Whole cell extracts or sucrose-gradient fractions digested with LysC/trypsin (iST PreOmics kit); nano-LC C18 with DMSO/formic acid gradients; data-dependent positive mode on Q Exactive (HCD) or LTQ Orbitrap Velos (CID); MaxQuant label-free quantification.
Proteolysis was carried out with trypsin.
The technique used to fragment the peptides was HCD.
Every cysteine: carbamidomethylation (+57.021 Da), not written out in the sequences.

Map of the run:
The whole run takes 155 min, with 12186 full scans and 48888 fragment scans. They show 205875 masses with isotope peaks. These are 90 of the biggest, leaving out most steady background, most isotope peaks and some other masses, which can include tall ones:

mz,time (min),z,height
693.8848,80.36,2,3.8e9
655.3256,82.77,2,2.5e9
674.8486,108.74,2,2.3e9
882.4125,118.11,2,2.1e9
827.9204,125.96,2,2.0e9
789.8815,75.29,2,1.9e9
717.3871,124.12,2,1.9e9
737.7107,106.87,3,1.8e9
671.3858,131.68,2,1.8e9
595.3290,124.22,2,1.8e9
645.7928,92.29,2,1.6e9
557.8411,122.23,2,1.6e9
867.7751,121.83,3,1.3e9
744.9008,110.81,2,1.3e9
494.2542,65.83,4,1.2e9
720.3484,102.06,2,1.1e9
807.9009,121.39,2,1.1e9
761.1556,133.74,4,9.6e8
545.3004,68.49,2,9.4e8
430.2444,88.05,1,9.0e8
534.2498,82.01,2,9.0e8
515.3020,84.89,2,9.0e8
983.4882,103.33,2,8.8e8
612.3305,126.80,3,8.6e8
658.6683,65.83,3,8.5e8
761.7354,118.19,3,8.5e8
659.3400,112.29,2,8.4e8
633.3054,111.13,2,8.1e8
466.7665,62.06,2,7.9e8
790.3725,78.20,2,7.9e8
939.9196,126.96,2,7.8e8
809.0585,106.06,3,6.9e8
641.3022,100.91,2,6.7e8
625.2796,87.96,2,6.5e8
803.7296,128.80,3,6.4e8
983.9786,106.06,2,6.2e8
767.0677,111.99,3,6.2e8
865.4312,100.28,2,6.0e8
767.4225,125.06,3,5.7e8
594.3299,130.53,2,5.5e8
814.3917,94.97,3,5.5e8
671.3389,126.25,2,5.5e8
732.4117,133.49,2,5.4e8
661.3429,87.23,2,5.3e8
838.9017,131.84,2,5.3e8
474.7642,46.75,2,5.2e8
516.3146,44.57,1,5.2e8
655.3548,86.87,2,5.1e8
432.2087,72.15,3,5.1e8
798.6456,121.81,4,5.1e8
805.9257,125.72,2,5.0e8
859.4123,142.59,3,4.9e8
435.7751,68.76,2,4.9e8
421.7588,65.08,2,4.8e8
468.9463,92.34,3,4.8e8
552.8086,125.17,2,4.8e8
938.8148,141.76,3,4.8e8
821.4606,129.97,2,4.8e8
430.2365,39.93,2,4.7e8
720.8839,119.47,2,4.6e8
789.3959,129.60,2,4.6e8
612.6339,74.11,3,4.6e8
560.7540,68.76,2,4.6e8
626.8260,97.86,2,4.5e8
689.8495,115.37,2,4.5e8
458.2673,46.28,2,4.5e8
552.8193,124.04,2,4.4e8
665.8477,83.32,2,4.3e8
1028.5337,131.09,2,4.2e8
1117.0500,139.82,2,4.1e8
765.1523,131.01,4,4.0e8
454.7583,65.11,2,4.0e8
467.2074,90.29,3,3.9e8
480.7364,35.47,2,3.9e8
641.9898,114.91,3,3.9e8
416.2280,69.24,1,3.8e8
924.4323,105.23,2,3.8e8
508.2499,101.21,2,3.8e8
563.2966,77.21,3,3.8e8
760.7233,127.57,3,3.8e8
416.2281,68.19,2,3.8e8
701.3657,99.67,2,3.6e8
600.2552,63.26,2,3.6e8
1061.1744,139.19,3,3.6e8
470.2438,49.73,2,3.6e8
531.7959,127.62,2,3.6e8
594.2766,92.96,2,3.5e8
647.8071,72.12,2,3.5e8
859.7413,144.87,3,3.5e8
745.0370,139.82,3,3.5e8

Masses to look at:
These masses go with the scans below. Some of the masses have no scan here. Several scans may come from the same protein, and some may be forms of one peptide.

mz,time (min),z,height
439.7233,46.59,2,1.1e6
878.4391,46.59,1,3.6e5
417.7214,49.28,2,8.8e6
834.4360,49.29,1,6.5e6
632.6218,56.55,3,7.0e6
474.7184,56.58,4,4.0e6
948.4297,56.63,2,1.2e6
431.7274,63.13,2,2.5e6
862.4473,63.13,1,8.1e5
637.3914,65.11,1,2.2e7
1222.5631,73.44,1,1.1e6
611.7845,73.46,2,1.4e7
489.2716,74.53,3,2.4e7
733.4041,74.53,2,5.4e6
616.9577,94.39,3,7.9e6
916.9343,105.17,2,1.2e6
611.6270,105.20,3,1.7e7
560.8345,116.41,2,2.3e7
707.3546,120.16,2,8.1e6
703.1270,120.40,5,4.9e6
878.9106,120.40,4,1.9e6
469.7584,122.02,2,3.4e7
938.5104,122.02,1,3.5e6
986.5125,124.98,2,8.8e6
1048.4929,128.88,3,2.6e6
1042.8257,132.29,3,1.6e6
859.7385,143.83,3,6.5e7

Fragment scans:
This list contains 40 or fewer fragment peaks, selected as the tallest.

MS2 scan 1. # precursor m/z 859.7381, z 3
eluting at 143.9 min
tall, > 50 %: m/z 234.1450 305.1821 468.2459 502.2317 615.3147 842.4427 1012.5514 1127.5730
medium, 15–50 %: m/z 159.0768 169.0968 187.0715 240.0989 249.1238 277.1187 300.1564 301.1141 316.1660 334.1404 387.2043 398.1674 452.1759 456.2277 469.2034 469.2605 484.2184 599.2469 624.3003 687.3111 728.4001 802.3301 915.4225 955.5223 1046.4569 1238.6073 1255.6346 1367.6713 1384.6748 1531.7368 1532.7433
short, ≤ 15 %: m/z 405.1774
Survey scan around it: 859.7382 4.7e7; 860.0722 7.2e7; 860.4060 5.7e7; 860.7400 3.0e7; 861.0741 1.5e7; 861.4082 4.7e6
What it could be: none found

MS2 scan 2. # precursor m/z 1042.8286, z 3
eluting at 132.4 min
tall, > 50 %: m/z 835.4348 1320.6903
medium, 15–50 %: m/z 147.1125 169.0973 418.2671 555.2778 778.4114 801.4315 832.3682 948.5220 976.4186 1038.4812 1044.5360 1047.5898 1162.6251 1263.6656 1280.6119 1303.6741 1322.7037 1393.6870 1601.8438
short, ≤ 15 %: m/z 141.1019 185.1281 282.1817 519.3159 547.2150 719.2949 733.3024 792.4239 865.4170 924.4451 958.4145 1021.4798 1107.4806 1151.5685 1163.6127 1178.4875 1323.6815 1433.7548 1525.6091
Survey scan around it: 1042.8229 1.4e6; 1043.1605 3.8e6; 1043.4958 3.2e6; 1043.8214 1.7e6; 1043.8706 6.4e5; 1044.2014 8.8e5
What it could be:
#1 LCSGEWVGSMAMSEPAIGTDVLGMQTTAVK [99%]
From: Isovaleryl-CoA dehydrogenase (Bd1201, Q6MNP2)
Fragment matches: [(141.1019, "internal-PA-CO"), (147.1125, "y1"), (169.0973, "internal-PA"), (185.1281, "internal-AI"), (282.1817, "internal-PAI"), (418.2671, "y4"), (519.3159, "y5"), (547.2150, "b5"), (555.2778, "internal-PAIGTD"), (733.3024, "b6"), (778.4114, "y7"), (792.4239, "y16-H2O++"), (801.4315, "y16++"), (832.3682, "b7"), (835.4348, "y8"), (948.5220, "y9"), (958.4145, "b9-H2O"), (976.4186, "b9"), (1047.5898, "y10"), (1107.4806, "b10"), (1162.6251, "y11"), (1178.4875, "b11"), (1263.6656, "y12"), (1303.6741, "y13-NH3"), (1320.6903, "y13"), (1433.7548, "y14"), (1525.6091, "b14"), (1601.8438, "y16")]

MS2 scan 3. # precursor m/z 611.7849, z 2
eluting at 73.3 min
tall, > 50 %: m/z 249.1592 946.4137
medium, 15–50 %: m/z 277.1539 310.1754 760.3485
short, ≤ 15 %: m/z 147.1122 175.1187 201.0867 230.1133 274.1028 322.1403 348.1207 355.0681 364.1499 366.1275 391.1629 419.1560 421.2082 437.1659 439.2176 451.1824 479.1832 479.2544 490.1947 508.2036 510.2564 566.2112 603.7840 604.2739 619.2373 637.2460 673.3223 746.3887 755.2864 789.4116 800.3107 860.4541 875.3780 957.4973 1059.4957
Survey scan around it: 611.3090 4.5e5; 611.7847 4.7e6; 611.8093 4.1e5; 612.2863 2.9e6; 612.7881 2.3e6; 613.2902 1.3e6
What it could be:
#1 YIADSYAEYK [99%]
From: Isovaleryl-CoA dehydrogenase (Bd1201, Q6MNP2)
Fragment matches: [(147.1122, "y1"), (201.0867, "internal-AE"), (249.1592, "a2"), (274.1028, "internal-ADS"), (277.1539, "b2"), (310.1754, "y2"), (322.1403, "internal-SYA"), (348.1207, "internal-DSY-H2O"), (364.1499, "internal-YAE"), (366.1275, "internal-DSY"), (421.2082, "y3-H2O"), (437.1659, "internal-ADSY"), (439.2176, "y3"), (451.1824, "internal-SYAE"), (510.2564, "y4"), (673.3223, "y5"), (760.3485, "y6"), (875.3780, "y7"), (946.4137, "y8"), (1059.4957, "y9")]

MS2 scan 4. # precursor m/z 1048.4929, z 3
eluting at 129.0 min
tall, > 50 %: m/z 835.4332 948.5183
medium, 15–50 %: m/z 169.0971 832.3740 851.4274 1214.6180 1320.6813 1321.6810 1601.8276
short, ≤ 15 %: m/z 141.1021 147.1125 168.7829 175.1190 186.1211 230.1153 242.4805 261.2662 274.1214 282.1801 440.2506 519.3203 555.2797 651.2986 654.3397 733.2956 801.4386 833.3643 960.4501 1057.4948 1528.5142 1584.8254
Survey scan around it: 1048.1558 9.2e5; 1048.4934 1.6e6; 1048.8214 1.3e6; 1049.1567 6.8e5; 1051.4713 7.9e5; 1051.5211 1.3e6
What it could be:
#1 LCSGEWVGSM[Oxidation]AMSEPAIGTDVLGMQTTAVK with an M+1 precursor [45%]
#2 LCSGEWVGSMAM[Oxidation]SEPAIGTDVLGMQTTAVK with an M+1 precursor [45%]
The site of the modification is ambiguous.
From: Isovaleryl-CoA dehydrogenase (Bd1201, Q6MNP2)
Fragment matches, taking the likeliest candidate: [(141.1021, "internal-PA-CO"), (147.1125, "y1"), (169.0971, "internal-PA"), (230.1153, "internal-QT"), (274.1214, "b2"), (282.1801, "internal-PAI"), (440.2506, "internal-PAIGT"), (555.2797, "internal-PAIGTD"), (733.2956, "b6"), (801.4386, "y16++"), (835.4332, "y8"), (948.5183, "y9"), (1320.6813, "y13"), (1321.6810, "y13 iso1"), (1584.8254, "y16-NH3")]

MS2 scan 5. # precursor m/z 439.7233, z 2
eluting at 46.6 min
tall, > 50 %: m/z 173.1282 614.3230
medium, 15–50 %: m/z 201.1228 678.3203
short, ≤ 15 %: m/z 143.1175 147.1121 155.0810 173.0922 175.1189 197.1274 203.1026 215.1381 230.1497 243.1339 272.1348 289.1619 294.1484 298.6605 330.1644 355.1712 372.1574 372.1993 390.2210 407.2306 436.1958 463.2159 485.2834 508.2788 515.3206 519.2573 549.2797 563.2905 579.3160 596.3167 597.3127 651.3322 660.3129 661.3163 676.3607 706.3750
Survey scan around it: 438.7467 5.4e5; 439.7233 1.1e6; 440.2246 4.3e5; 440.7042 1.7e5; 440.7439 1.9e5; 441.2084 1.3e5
What it could be:
#1 SIEIM[Oxidation]NR [99%]
From: Isovaleryl-CoA dehydrogenase (Bd1201, Q6MNP2)
Fragment matches: [(173.1282, "a2"), (175.1189, "y1"), (201.1228, "b2"), (215.1381, "internal-IE-CO"), (243.1339, "internal-IE"), (272.1348, "y2-NH3"), (289.1619, "y2"), (330.1644, "b3"), (372.1993, "y3-CH4SO"), (436.1958, "y3"), (485.2834, "y4-CH4SO"), (549.2797, "y4"), (614.3230, "y5-CH4SO"), (660.3129, "y5-H2O"), (678.3203, "y5")]

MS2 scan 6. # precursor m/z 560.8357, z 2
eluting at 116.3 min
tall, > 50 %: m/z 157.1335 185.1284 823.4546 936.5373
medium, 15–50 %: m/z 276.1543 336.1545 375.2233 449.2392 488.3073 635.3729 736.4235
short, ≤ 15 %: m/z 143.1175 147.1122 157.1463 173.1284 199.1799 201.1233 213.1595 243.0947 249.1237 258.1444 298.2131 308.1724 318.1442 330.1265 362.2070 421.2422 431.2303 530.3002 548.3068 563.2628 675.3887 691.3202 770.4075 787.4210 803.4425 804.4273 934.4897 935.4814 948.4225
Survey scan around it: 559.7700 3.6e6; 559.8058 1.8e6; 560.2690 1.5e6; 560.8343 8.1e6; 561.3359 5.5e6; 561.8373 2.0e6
What it could be:
#1 ALISTFIVEK [50%]
#2 ALISTFLVEK [50%]
The sequence fits with Ile and with Leu.
From: Isovaleryl-CoA dehydrogenase (Bd1201, Q6MNP2)
Fragment matches, taking the likeliest candidate: [(147.1122, "y1"), (157.1335, "a2"), (173.1284, "internal-IS-CO"), (185.1284, "b2"), (201.1233, "internal-IS"), (213.1595, "internal-IV"), (249.1237, "internal-TF"), (258.1444, "y2-H2O"), (276.1543, "y2"), (298.2131, "b3"), (318.1442, "internal-STF-H2O"), (336.1545, "internal-STF"), (362.2070, "internal-TFI"), (375.2233, "y3"), (449.2392, "internal-ISTF"), (488.3073, "y4"), (635.3729, "y5"), (736.4235, "y6"), (823.4546, "y7"), (936.5373, "y8")]

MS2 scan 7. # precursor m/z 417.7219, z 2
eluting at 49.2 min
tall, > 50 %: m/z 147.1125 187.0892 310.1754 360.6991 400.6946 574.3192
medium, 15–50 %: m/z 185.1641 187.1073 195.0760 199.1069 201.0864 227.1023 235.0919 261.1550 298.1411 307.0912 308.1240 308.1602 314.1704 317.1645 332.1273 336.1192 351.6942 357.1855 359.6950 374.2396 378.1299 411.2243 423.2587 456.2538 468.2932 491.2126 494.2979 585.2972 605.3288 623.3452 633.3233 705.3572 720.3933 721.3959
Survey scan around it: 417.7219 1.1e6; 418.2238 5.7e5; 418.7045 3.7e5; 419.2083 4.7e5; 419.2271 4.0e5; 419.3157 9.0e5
What it could be:
#1 NPEALYK [99%]
From: Isovaleryl-CoA dehydrogenase (Bd1201, Q6MNP2)
Fragment matches: [(147.1125, "y1"), (195.0760, "b2-NH3"), (298.1411, "internal-PEA"), (310.1754, "y2"), (314.1704, "internal-EAL"), (351.6942, "y6-H2O++"), (360.6991, "y6++"), (411.2243, "internal-PEAL"), (423.2587, "y3"), (494.2979, "y4"), (605.3288, "y5-H2O"), (720.3933, "y6")]

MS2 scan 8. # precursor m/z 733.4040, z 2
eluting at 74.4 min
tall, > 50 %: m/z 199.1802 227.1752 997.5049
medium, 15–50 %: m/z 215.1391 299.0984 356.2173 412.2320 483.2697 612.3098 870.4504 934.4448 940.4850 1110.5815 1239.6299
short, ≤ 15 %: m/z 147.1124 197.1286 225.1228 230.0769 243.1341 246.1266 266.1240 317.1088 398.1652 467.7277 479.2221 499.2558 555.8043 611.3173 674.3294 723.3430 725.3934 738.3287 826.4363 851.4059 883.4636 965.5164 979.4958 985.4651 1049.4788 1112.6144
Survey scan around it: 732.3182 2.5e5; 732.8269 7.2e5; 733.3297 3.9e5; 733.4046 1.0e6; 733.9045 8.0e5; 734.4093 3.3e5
What it could be:
#1 LLEIGGGTLEAHQK [70%]
#2 LLEIGGGTIEAHQK [25%]
The sequence fits with Ile and with Leu.
From: Isovaleryl-CoA dehydrogenase (Bd1201, Q6MNP2)
Fragment matches, taking the likeliest candidate: [(147.1124, "y1"), (197.1286, "internal-TL-H2O"), (199.1802, "a2"), (215.1391, "internal-TL"), (225.1228, "internal-LE-H2O"), (227.1752, "b2"), (243.1341, "internal-LE"), (266.1240, "internal-HQ"), (356.2173, "b3"), (412.2320, "y3"), (483.2697, "y4"), (499.2558, "y10++"), (555.8043, "y11++"), (611.3173, "y12-H2O++"), (612.3098, "y5"), (725.3934, "y6"), (826.4363, "y7"), (883.4636, "y8"), (940.4850, "y9"), (979.4958, "y10-H2O"), (997.5049, "y10"), (1110.5815, "y11"), (1239.6299, "y12")]
Probably co-isolated: DNSVDPVGACVGM[Oxidation]K (2+), giving b2 230.0769, b3 317.1088, y7 738.3287, y9 934.4448, y10 1049.4788

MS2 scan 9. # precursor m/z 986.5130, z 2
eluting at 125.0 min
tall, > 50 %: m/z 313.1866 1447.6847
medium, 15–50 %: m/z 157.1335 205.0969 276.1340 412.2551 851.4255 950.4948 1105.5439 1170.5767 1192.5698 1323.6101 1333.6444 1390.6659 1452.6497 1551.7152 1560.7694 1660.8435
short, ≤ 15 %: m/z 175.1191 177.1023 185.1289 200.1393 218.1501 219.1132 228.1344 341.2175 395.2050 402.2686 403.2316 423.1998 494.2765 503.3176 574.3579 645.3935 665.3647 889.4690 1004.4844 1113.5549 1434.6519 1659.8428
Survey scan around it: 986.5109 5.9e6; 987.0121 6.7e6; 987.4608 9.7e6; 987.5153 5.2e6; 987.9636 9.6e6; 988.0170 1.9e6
What it could be:
#1 AIQVLGGYGYVGEYVVER [99%]
From: Isovaleryl-CoA dehydrogenase (Bd1201, Q6MNP2)
Fragment matches: [(157.1335, "a2"), (175.1191, "y1"), (185.1289, "b2"), (200.1393, "internal-QV-CO"), (228.1344, "internal-QV"), (313.1866, "b3"), (341.2175, "internal-IQV"), (403.2316, "y3"), (412.2551, "b4"), (665.3647, "y5"), (851.4255, "y7"), (950.4948, "y8"), (1113.5549, "y9"), (1170.5767, "y10"), (1333.6444, "y11"), (1390.6659, "y12"), (1447.6847, "y13"), (1560.7694, "y14"), (1659.8428, "y15"), (1660.8435, "y15 iso1")]
Probably co-isolated: GFAFVEMSTDDEAATAIAK (2+), giving b2 205.0969, y2 218.1501, b3 276.1340, y4 402.2686, b4 423.1998, y5 503.3176, y6 574.3579, y7 645.3935, y9 889.4690, y10 1004.4844, y11 1105.5439, y12 1192.5698, y13 1323.6101, y14 1452.6497, y15 1551.7152

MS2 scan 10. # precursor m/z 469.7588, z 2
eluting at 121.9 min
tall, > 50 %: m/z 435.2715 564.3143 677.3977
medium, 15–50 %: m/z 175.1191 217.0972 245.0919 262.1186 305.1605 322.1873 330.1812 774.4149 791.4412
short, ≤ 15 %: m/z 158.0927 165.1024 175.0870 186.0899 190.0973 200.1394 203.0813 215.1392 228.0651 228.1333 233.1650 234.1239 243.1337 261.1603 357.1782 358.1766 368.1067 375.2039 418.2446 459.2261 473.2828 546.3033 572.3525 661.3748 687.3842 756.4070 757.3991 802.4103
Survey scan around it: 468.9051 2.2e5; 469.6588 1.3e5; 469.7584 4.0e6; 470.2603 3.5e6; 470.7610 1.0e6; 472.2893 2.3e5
What it could be:
#1 FNLELFR [99%]
From: Isovaleryl-CoA dehydrogenase (Bd1201, Q6MNP2)
Fragment matches: [(158.0927, "y1-NH3"), (175.1191, "y1"), (200.1394, "internal-NL-CO"), (215.1392, "internal-LE-CO"), (228.1333, "internal-NL"), (233.1650, "internal-LF-CO"), (234.1239, "a2"), (243.1337, "internal-LE"), (245.0919, "b2-NH3"), (261.1603, "internal-LF"), (262.1186, "b2"), (305.1605, "y2-NH3"), (322.1873, "y2"), (357.1782, "internal-NLE"), (358.1766, "b3-NH3"), (375.2039, "b3"), (418.2446, "y3-NH3"), (435.2715, "y3"), (546.3033, "y4-H2O"), (564.3143, "y4"), (677.3977, "y5"), (774.4149, "y6-NH3"), (791.4412, "y6")]

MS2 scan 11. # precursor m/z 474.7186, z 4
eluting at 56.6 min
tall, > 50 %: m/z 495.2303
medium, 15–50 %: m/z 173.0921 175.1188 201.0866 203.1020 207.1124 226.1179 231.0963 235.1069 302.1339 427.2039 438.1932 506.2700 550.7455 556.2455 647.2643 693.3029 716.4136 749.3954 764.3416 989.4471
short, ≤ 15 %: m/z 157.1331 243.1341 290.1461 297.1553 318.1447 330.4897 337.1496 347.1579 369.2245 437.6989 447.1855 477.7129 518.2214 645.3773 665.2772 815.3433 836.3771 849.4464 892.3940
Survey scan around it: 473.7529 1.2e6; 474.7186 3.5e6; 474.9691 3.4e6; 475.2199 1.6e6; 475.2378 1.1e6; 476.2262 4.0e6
What it could be:
#1 SFTEAEIEPQAHEHDR [99%]
From: Isovaleryl-CoA dehydrogenase (Bd1201, Q6MNP2)
Fragment matches: [(173.0921, "internal-EA-CO"), (175.1188, "y1"), (201.0866, "internal-EA"), (203.1020, "internal-TE-CO"), (207.1124, "a2"), (226.1179, "internal-PQ"), (231.0963, "internal-TE"), (235.1069, "b2"), (243.1341, "internal-EI"), (290.1461, "y2"), (297.1553, "internal-PQA"), (302.1339, "internal-TEA"), (318.1447, "b3-H2O"), (330.4897, "y8+++"), (347.1579, "y5++"), (427.2039, "y3"), (437.6989, "y7-H2O++"), (438.1932, "y7-NH3++"), (447.1855, "b4-H2O"), (495.2303, "y8++"), (518.2214, "b5-H2O"), (550.7455, "y9-H2O++"), (556.2455, "y4"), (647.2643, "b6-H2O"), (665.2772, "b6"), (693.3029, "y5"), (764.3416, "y6"), (892.3940, "y7"), (989.4471, "y8")]

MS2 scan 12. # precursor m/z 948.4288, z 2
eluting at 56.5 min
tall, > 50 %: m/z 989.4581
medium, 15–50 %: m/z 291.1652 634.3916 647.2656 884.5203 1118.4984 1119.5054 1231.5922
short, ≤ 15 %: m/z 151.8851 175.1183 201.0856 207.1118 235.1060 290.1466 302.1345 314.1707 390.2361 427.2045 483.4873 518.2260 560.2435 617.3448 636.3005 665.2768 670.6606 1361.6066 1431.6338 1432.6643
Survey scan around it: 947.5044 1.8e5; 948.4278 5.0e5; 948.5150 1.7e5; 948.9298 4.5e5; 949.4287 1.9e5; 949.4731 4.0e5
Same neutral mass as scan 11, in a different charge state and at about the same time. Shared peaks include that scan's b2, b6, y1, y2, y3 and y8.
What it could be:
#1 SFTEAEIEPQAHEHDR [99%]
From: Isovaleryl-CoA dehydrogenase (Bd1201, Q6MNP2)
Fragment matches: [(175.1183, "y1"), (201.0856, "internal-EA"), (207.1118, "a2"), (235.1060, "b2"), (290.1466, "y2"), (302.1345, "internal-TEA"), (314.1707, "internal-AEI"), (427.2045, "y3"), (518.2260, "b5-H2O"), (647.2656, "b6-H2O"), (665.2768, "b6"), (989.4581, "y8"), (1118.4984, "y9"), (1119.5054, "y9 iso1"), (1231.5922, "y10"), (1431.6338, "y12")]

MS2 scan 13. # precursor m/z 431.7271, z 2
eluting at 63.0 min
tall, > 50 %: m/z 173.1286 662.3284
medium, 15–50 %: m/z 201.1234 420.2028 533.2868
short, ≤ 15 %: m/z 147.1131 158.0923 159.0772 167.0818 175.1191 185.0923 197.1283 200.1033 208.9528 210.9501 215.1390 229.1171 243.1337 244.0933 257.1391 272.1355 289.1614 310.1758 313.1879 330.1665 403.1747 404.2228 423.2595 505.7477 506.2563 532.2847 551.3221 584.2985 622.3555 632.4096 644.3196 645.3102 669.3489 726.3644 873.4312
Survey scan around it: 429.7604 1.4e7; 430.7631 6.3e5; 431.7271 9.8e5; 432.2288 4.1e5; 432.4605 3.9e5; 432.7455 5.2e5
Relative to scan 5, this peptide measures about 15.99 Da lighter. The peaks in common include that scan's b2, b3, y1 and y2. Moved by the same mass: that scan's y3 to 420.2028, y4 to 533.2868, y5 to 662.3284.
What it could be:
#1 SIEIMNR [99%]
From: Isovaleryl-CoA dehydrogenase (Bd1201, Q6MNP2)
Fragment matches: [(158.0923, "y1-NH3"), (173.1286, "a2"), (175.1191, "y1"), (201.1234, "b2"), (215.1390, "internal-IE-CO"), (243.1337, "internal-IE"), (272.1355, "y2-NH3"), (289.1614, "y2"), (330.1665, "b3"), (403.1747, "y3-NH3"), (420.2028, "y3"), (533.2868, "y4"), (644.3196, "y5-H2O"), (662.3284, "y5")]

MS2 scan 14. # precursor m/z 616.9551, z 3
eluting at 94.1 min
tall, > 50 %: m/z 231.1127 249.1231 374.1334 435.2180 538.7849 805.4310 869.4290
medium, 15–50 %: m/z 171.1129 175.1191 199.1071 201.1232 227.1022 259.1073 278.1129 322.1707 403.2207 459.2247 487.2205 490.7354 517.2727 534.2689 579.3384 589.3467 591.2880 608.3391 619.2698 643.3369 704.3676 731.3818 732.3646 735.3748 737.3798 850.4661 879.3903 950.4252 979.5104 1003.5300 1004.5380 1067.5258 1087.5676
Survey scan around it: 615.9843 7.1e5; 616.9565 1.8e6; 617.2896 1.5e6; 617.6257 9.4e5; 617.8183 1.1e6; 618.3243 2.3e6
What it could be:
#1 EFDLYNPTPEHAM[Oxidation]LR [90%]
From: Isovaleryl-CoA dehydrogenase (Bd1201, Q6MNP2)
Fragment matches: [(171.1129, "internal-PT-CO"), (175.1191, "y1"), (199.1071, "internal-PT"), (227.1022, "internal-PE"), (249.1231, "a2"), (259.1073, "b2-H2O"), (278.1129, "internal-YN"), (322.1707, "y5++"), (374.1334, "b3-H2O"), (403.2207, "y7-CH4SO++"), (435.2180, "y7++"), (487.2205, "b4-H2O"), (534.2689, "y9++"), (579.3384, "y5-CH4SO"), (591.2880, "y10++"), (643.3369, "y5"), (805.4310, "y7-CH4SO"), (869.4290, "y7"), (879.3903, "b7"), (1003.5300, "y9-CH4SO"), (1004.5380, "y9-CH4SO iso1"), (1067.5258, "y9")]
Probably co-isolated: TGPEIESFNIK (2+), giving y5 608.3391, y6 737.3798, y7 850.4661, y8 979.5104

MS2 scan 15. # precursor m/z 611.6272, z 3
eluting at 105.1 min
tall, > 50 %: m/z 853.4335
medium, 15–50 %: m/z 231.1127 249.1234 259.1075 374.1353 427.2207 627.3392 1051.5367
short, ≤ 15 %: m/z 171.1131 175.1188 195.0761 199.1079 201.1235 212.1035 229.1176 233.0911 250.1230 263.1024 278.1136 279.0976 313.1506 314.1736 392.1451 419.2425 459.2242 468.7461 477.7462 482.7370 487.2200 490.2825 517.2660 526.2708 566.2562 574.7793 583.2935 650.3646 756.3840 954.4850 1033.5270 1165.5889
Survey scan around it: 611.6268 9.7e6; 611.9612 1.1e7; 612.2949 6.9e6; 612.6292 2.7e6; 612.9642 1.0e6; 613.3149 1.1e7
Relative to scan 14, this peptide measures about 15.98 Da lighter. Recurring here: scan 14's y1. Moved by the same mass, divided by the ion's charge: scan 14's y5 to 627.3392, y5++ to 314.1736, y7 to 853.4335, y7++ to 427.2207, y9 to 1051.5367.
What it could be:
#1 EFDLYNPTPEHAMLR [99%]
From: Isovaleryl-CoA dehydrogenase (Bd1201, Q6MNP2)
Fragment matches: [(171.1131, "internal-PT-CO"), (175.1188, "y1"), (199.1079, "internal-PT"), (201.1235, "internal-DL-CO"), (212.1035, "internal-NP"), (229.1176, "internal-DL"), (249.1234, "a2"), (259.1075, "b2-H2O"), (263.1024, "internal-FD"), (278.1136, "internal-YN"), (313.1506, "internal-NPT"), (314.1736, "y5++"), (374.1353, "b3-H2O"), (392.1451, "b3"), (419.2425, "y3"), (427.2207, "y7++"), (477.7462, "y8++"), (487.2200, "b4-H2O"), (490.2825, "y4"), (517.2660, "y9-H2O++"), (526.2708, "y9++"), (574.7793, "y10-NH3++"), (583.2935, "y10++"), (627.3392, "y5"), (756.3840, "y6"), (853.4335, "y7"), (954.4850, "y8"), (1033.5270, "y9-H2O"), (1051.5367, "y9"), (1165.5889, "y10")]

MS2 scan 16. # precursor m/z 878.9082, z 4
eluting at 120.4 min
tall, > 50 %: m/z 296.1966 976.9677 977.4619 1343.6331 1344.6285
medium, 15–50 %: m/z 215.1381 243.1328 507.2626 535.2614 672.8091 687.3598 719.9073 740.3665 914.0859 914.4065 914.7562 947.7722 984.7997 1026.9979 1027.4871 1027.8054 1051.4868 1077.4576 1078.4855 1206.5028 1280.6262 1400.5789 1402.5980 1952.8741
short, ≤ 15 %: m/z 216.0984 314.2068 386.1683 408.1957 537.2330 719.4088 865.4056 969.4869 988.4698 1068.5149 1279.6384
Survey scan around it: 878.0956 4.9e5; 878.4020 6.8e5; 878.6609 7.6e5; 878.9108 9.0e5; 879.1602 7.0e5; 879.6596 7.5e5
What it could be:
#1 GSNTAELVFQDCHVPASALIGHEGDSMLHMMR with an M+2 precursor [60%]
#2 other [40%]
From: Isovaleryl-CoA dehydrogenase (Bd1201, Q6MNP2), if the peptide is right
Fragment matches: [(976.9677, "y18++"), (977.4619, "y18++ iso1"), (1027.4871, "y27+++"), (1077.4576, "y9"), (1206.5028, "y10"), (1400.5789, "y12")]

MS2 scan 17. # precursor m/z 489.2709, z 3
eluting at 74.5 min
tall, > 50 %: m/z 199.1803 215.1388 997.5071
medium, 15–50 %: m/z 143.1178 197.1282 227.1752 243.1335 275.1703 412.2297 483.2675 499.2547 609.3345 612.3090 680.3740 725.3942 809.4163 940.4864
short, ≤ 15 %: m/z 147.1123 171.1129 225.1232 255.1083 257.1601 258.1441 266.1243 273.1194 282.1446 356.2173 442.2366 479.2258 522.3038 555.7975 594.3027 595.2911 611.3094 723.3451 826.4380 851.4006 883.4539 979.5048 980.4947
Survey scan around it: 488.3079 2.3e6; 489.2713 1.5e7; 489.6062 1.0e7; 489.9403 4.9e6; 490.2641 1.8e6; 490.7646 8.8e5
What it could be:
#1 LLEIGGGTLEAHQK [70%]
#2 LLEIGGGTIEAHQK [25%]
The sequence fits with Ile and with Leu.
From: Isovaleryl-CoA dehydrogenase (Bd1201, Q6MNP2)
Fragment matches, taking the likeliest candidate: [(143.1178, "internal-IG-CO"), (147.1123, "y1"), (171.1129, "internal-IG"), (197.1282, "internal-TL-H2O"), (199.1803, "a2"), (215.1388, "internal-TL"), (225.1232, "internal-LE-H2O"), (227.1752, "b2"), (243.1335, "internal-LE"), (257.1601, "y2-H2O"), (258.1441, "y2-NH3"), (266.1243, "internal-HQ"), (273.1194, "internal-GGGT"), (275.1703, "y2"), (356.2173, "b3"), (412.2297, "y3"), (442.2366, "y8++"), (483.2675, "y4"), (499.2547, "y10++"), (555.7975, "y11++"), (594.3027, "y5-H2O"), (611.3094, "y12-H2O++"), (612.3090, "y5"), (725.3942, "y6"), (809.4163, "y7-NH3"), (826.4380, "y7"), (883.4539, "y8"), (940.4864, "y9"), (979.5048, "y10-H2O"), (997.5071, "y10")]

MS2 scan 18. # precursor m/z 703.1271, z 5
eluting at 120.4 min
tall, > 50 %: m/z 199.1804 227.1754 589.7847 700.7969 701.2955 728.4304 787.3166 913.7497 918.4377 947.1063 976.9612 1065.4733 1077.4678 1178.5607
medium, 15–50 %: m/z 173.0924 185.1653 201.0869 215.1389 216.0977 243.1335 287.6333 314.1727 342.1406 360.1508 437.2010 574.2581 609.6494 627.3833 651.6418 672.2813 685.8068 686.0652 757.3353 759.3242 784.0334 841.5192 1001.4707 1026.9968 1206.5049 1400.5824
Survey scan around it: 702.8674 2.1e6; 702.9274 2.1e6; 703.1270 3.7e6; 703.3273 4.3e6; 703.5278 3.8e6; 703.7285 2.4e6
What it could be:
#1 GSNTAELVFQDCHVPASALIGHEGDSMLHMMR with an M+1 precursor [90%]
From: Isovaleryl-CoA dehydrogenase (Bd1201, Q6MNP2)
Fragment matches: [(287.6333, "y4++"), (314.1727, "internal-AEL"), (342.1406, "b4-H2O"), (360.1508, "b4"), (437.2010, "y3"), (574.2581, "y4"), (651.6418, "y18+++"), (672.2813, "y11++"), (700.7969, "y12++"), (701.2955, "y12++ iso1"), (757.3353, "y13++"), (913.7497, "y24+++"), (976.9612, "y18++"), (1077.4678, "y9"), (1206.5049, "y10"), (1400.5824, "y12")]

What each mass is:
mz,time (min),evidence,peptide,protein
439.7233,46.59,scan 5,SIEIM[Oxidation]NR,Isovaleryl-CoA dehydrogenase (Q6MNP2)
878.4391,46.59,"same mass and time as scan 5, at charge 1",SIEIM[Oxidation]NR,Isovaleryl-CoA dehydrogenase (Q6MNP2)
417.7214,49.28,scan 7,NPEALYK,Isovaleryl-CoA dehydrogenase (Q6MNP2)
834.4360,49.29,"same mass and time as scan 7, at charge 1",NPEALYK,Isovaleryl-CoA dehydrogenase (Q6MNP2)
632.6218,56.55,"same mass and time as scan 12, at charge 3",SFTEAEIEPQAHEHDR,Isovaleryl-CoA dehydrogenase (Q6MNP2)
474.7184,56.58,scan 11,SFTEAEIEPQAHEHDR,Isovaleryl-CoA dehydrogenase (Q6MNP2)
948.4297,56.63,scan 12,SFTEAEIEPQAHEHDR,Isovaleryl-CoA dehydrogenase (Q6MNP2)
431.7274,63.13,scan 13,SIEIMNR,Isovaleryl-CoA dehydrogenase (Q6MNP2)
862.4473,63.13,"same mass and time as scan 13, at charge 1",SIEIMNR,Isovaleryl-CoA dehydrogenase (Q6MNP2)
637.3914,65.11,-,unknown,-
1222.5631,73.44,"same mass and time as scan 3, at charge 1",YIADSYAEYK,Isovaleryl-CoA dehydrogenase (Q6MNP2)
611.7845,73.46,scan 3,YIADSYAEYK,Isovaleryl-CoA dehydrogenase (Q6MNP2)
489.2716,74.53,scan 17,LLEIGGGTLEAHQK (I or L uncertain),Isovaleryl-CoA dehydrogenase (Q6MNP2)
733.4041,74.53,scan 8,LLEIGGGTLEAHQK (I or L uncertain),Isovaleryl-CoA dehydrogenase (Q6MNP2)
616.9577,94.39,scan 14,EFDLYNPTPEHAM[Oxidation]LR,Isovaleryl-CoA dehydrogenase (Q6MNP2)
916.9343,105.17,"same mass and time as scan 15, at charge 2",EFDLYNPTPEHAMLR,Isovaleryl-CoA dehydrogenase (Q6MNP2)
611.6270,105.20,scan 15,EFDLYNPTPEHAMLR,Isovaleryl-CoA dehydrogenase (Q6MNP2)
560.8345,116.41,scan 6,ALISTFIVEK (I or L uncertain),Isovaleryl-CoA dehydrogenase (Q6MNP2)
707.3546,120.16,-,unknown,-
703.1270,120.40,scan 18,GSNTAELVFQDCHVPASALIGHEGDSMLHMMR with an M+1 precursor,Isovaleryl-CoA dehydrogenase (Q6MNP2)
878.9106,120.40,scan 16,GSNTAELVFQDCHVPASALIGHEGDSMLHMMR with an M+2 precursor (uncertain),"Isovaleryl-CoA dehydrogenase (Q6MNP2), if the peptide is right"
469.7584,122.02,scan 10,FNLELFR,Isovaleryl-CoA dehydrogenase (Q6MNP2)
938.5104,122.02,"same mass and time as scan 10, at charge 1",FNLELFR,Isovaleryl-CoA dehydrogenase (Q6MNP2)
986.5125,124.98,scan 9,AIQVLGGYGYVGEYVVER,Isovaleryl-CoA dehydrogenase (Q6MNP2)
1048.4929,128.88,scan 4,LCSGEWVGSM[Oxidation]AMSEPAIGTDVLGMQTTAVK with an M+1 precursor (site uncertain),Isovaleryl-CoA dehydrogenase (Q6MNP2)
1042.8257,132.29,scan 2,LCSGEWVGSMAMSEPAIGTDVLGMQTTAVK,Isovaleryl-CoA dehydrogenase (Q6MNP2)
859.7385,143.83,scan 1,unknown,-

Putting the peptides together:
- Scans 2, 3, 4, 5, 6, 7, 8, 9, 10, 11, 12, 13, 14, 15, 17 and 18: 11 peptides of Isovaleryl-CoA dehydrogenase (Bd1201, Q6MNP2). These scans cover residues 33-47, 52-67, 71-77, 148-177, 219-228, 247-278, 298-304, 325-334, 376-393, 400-413 and 422-428 of its 428 residues. Scan 16 may belong here too.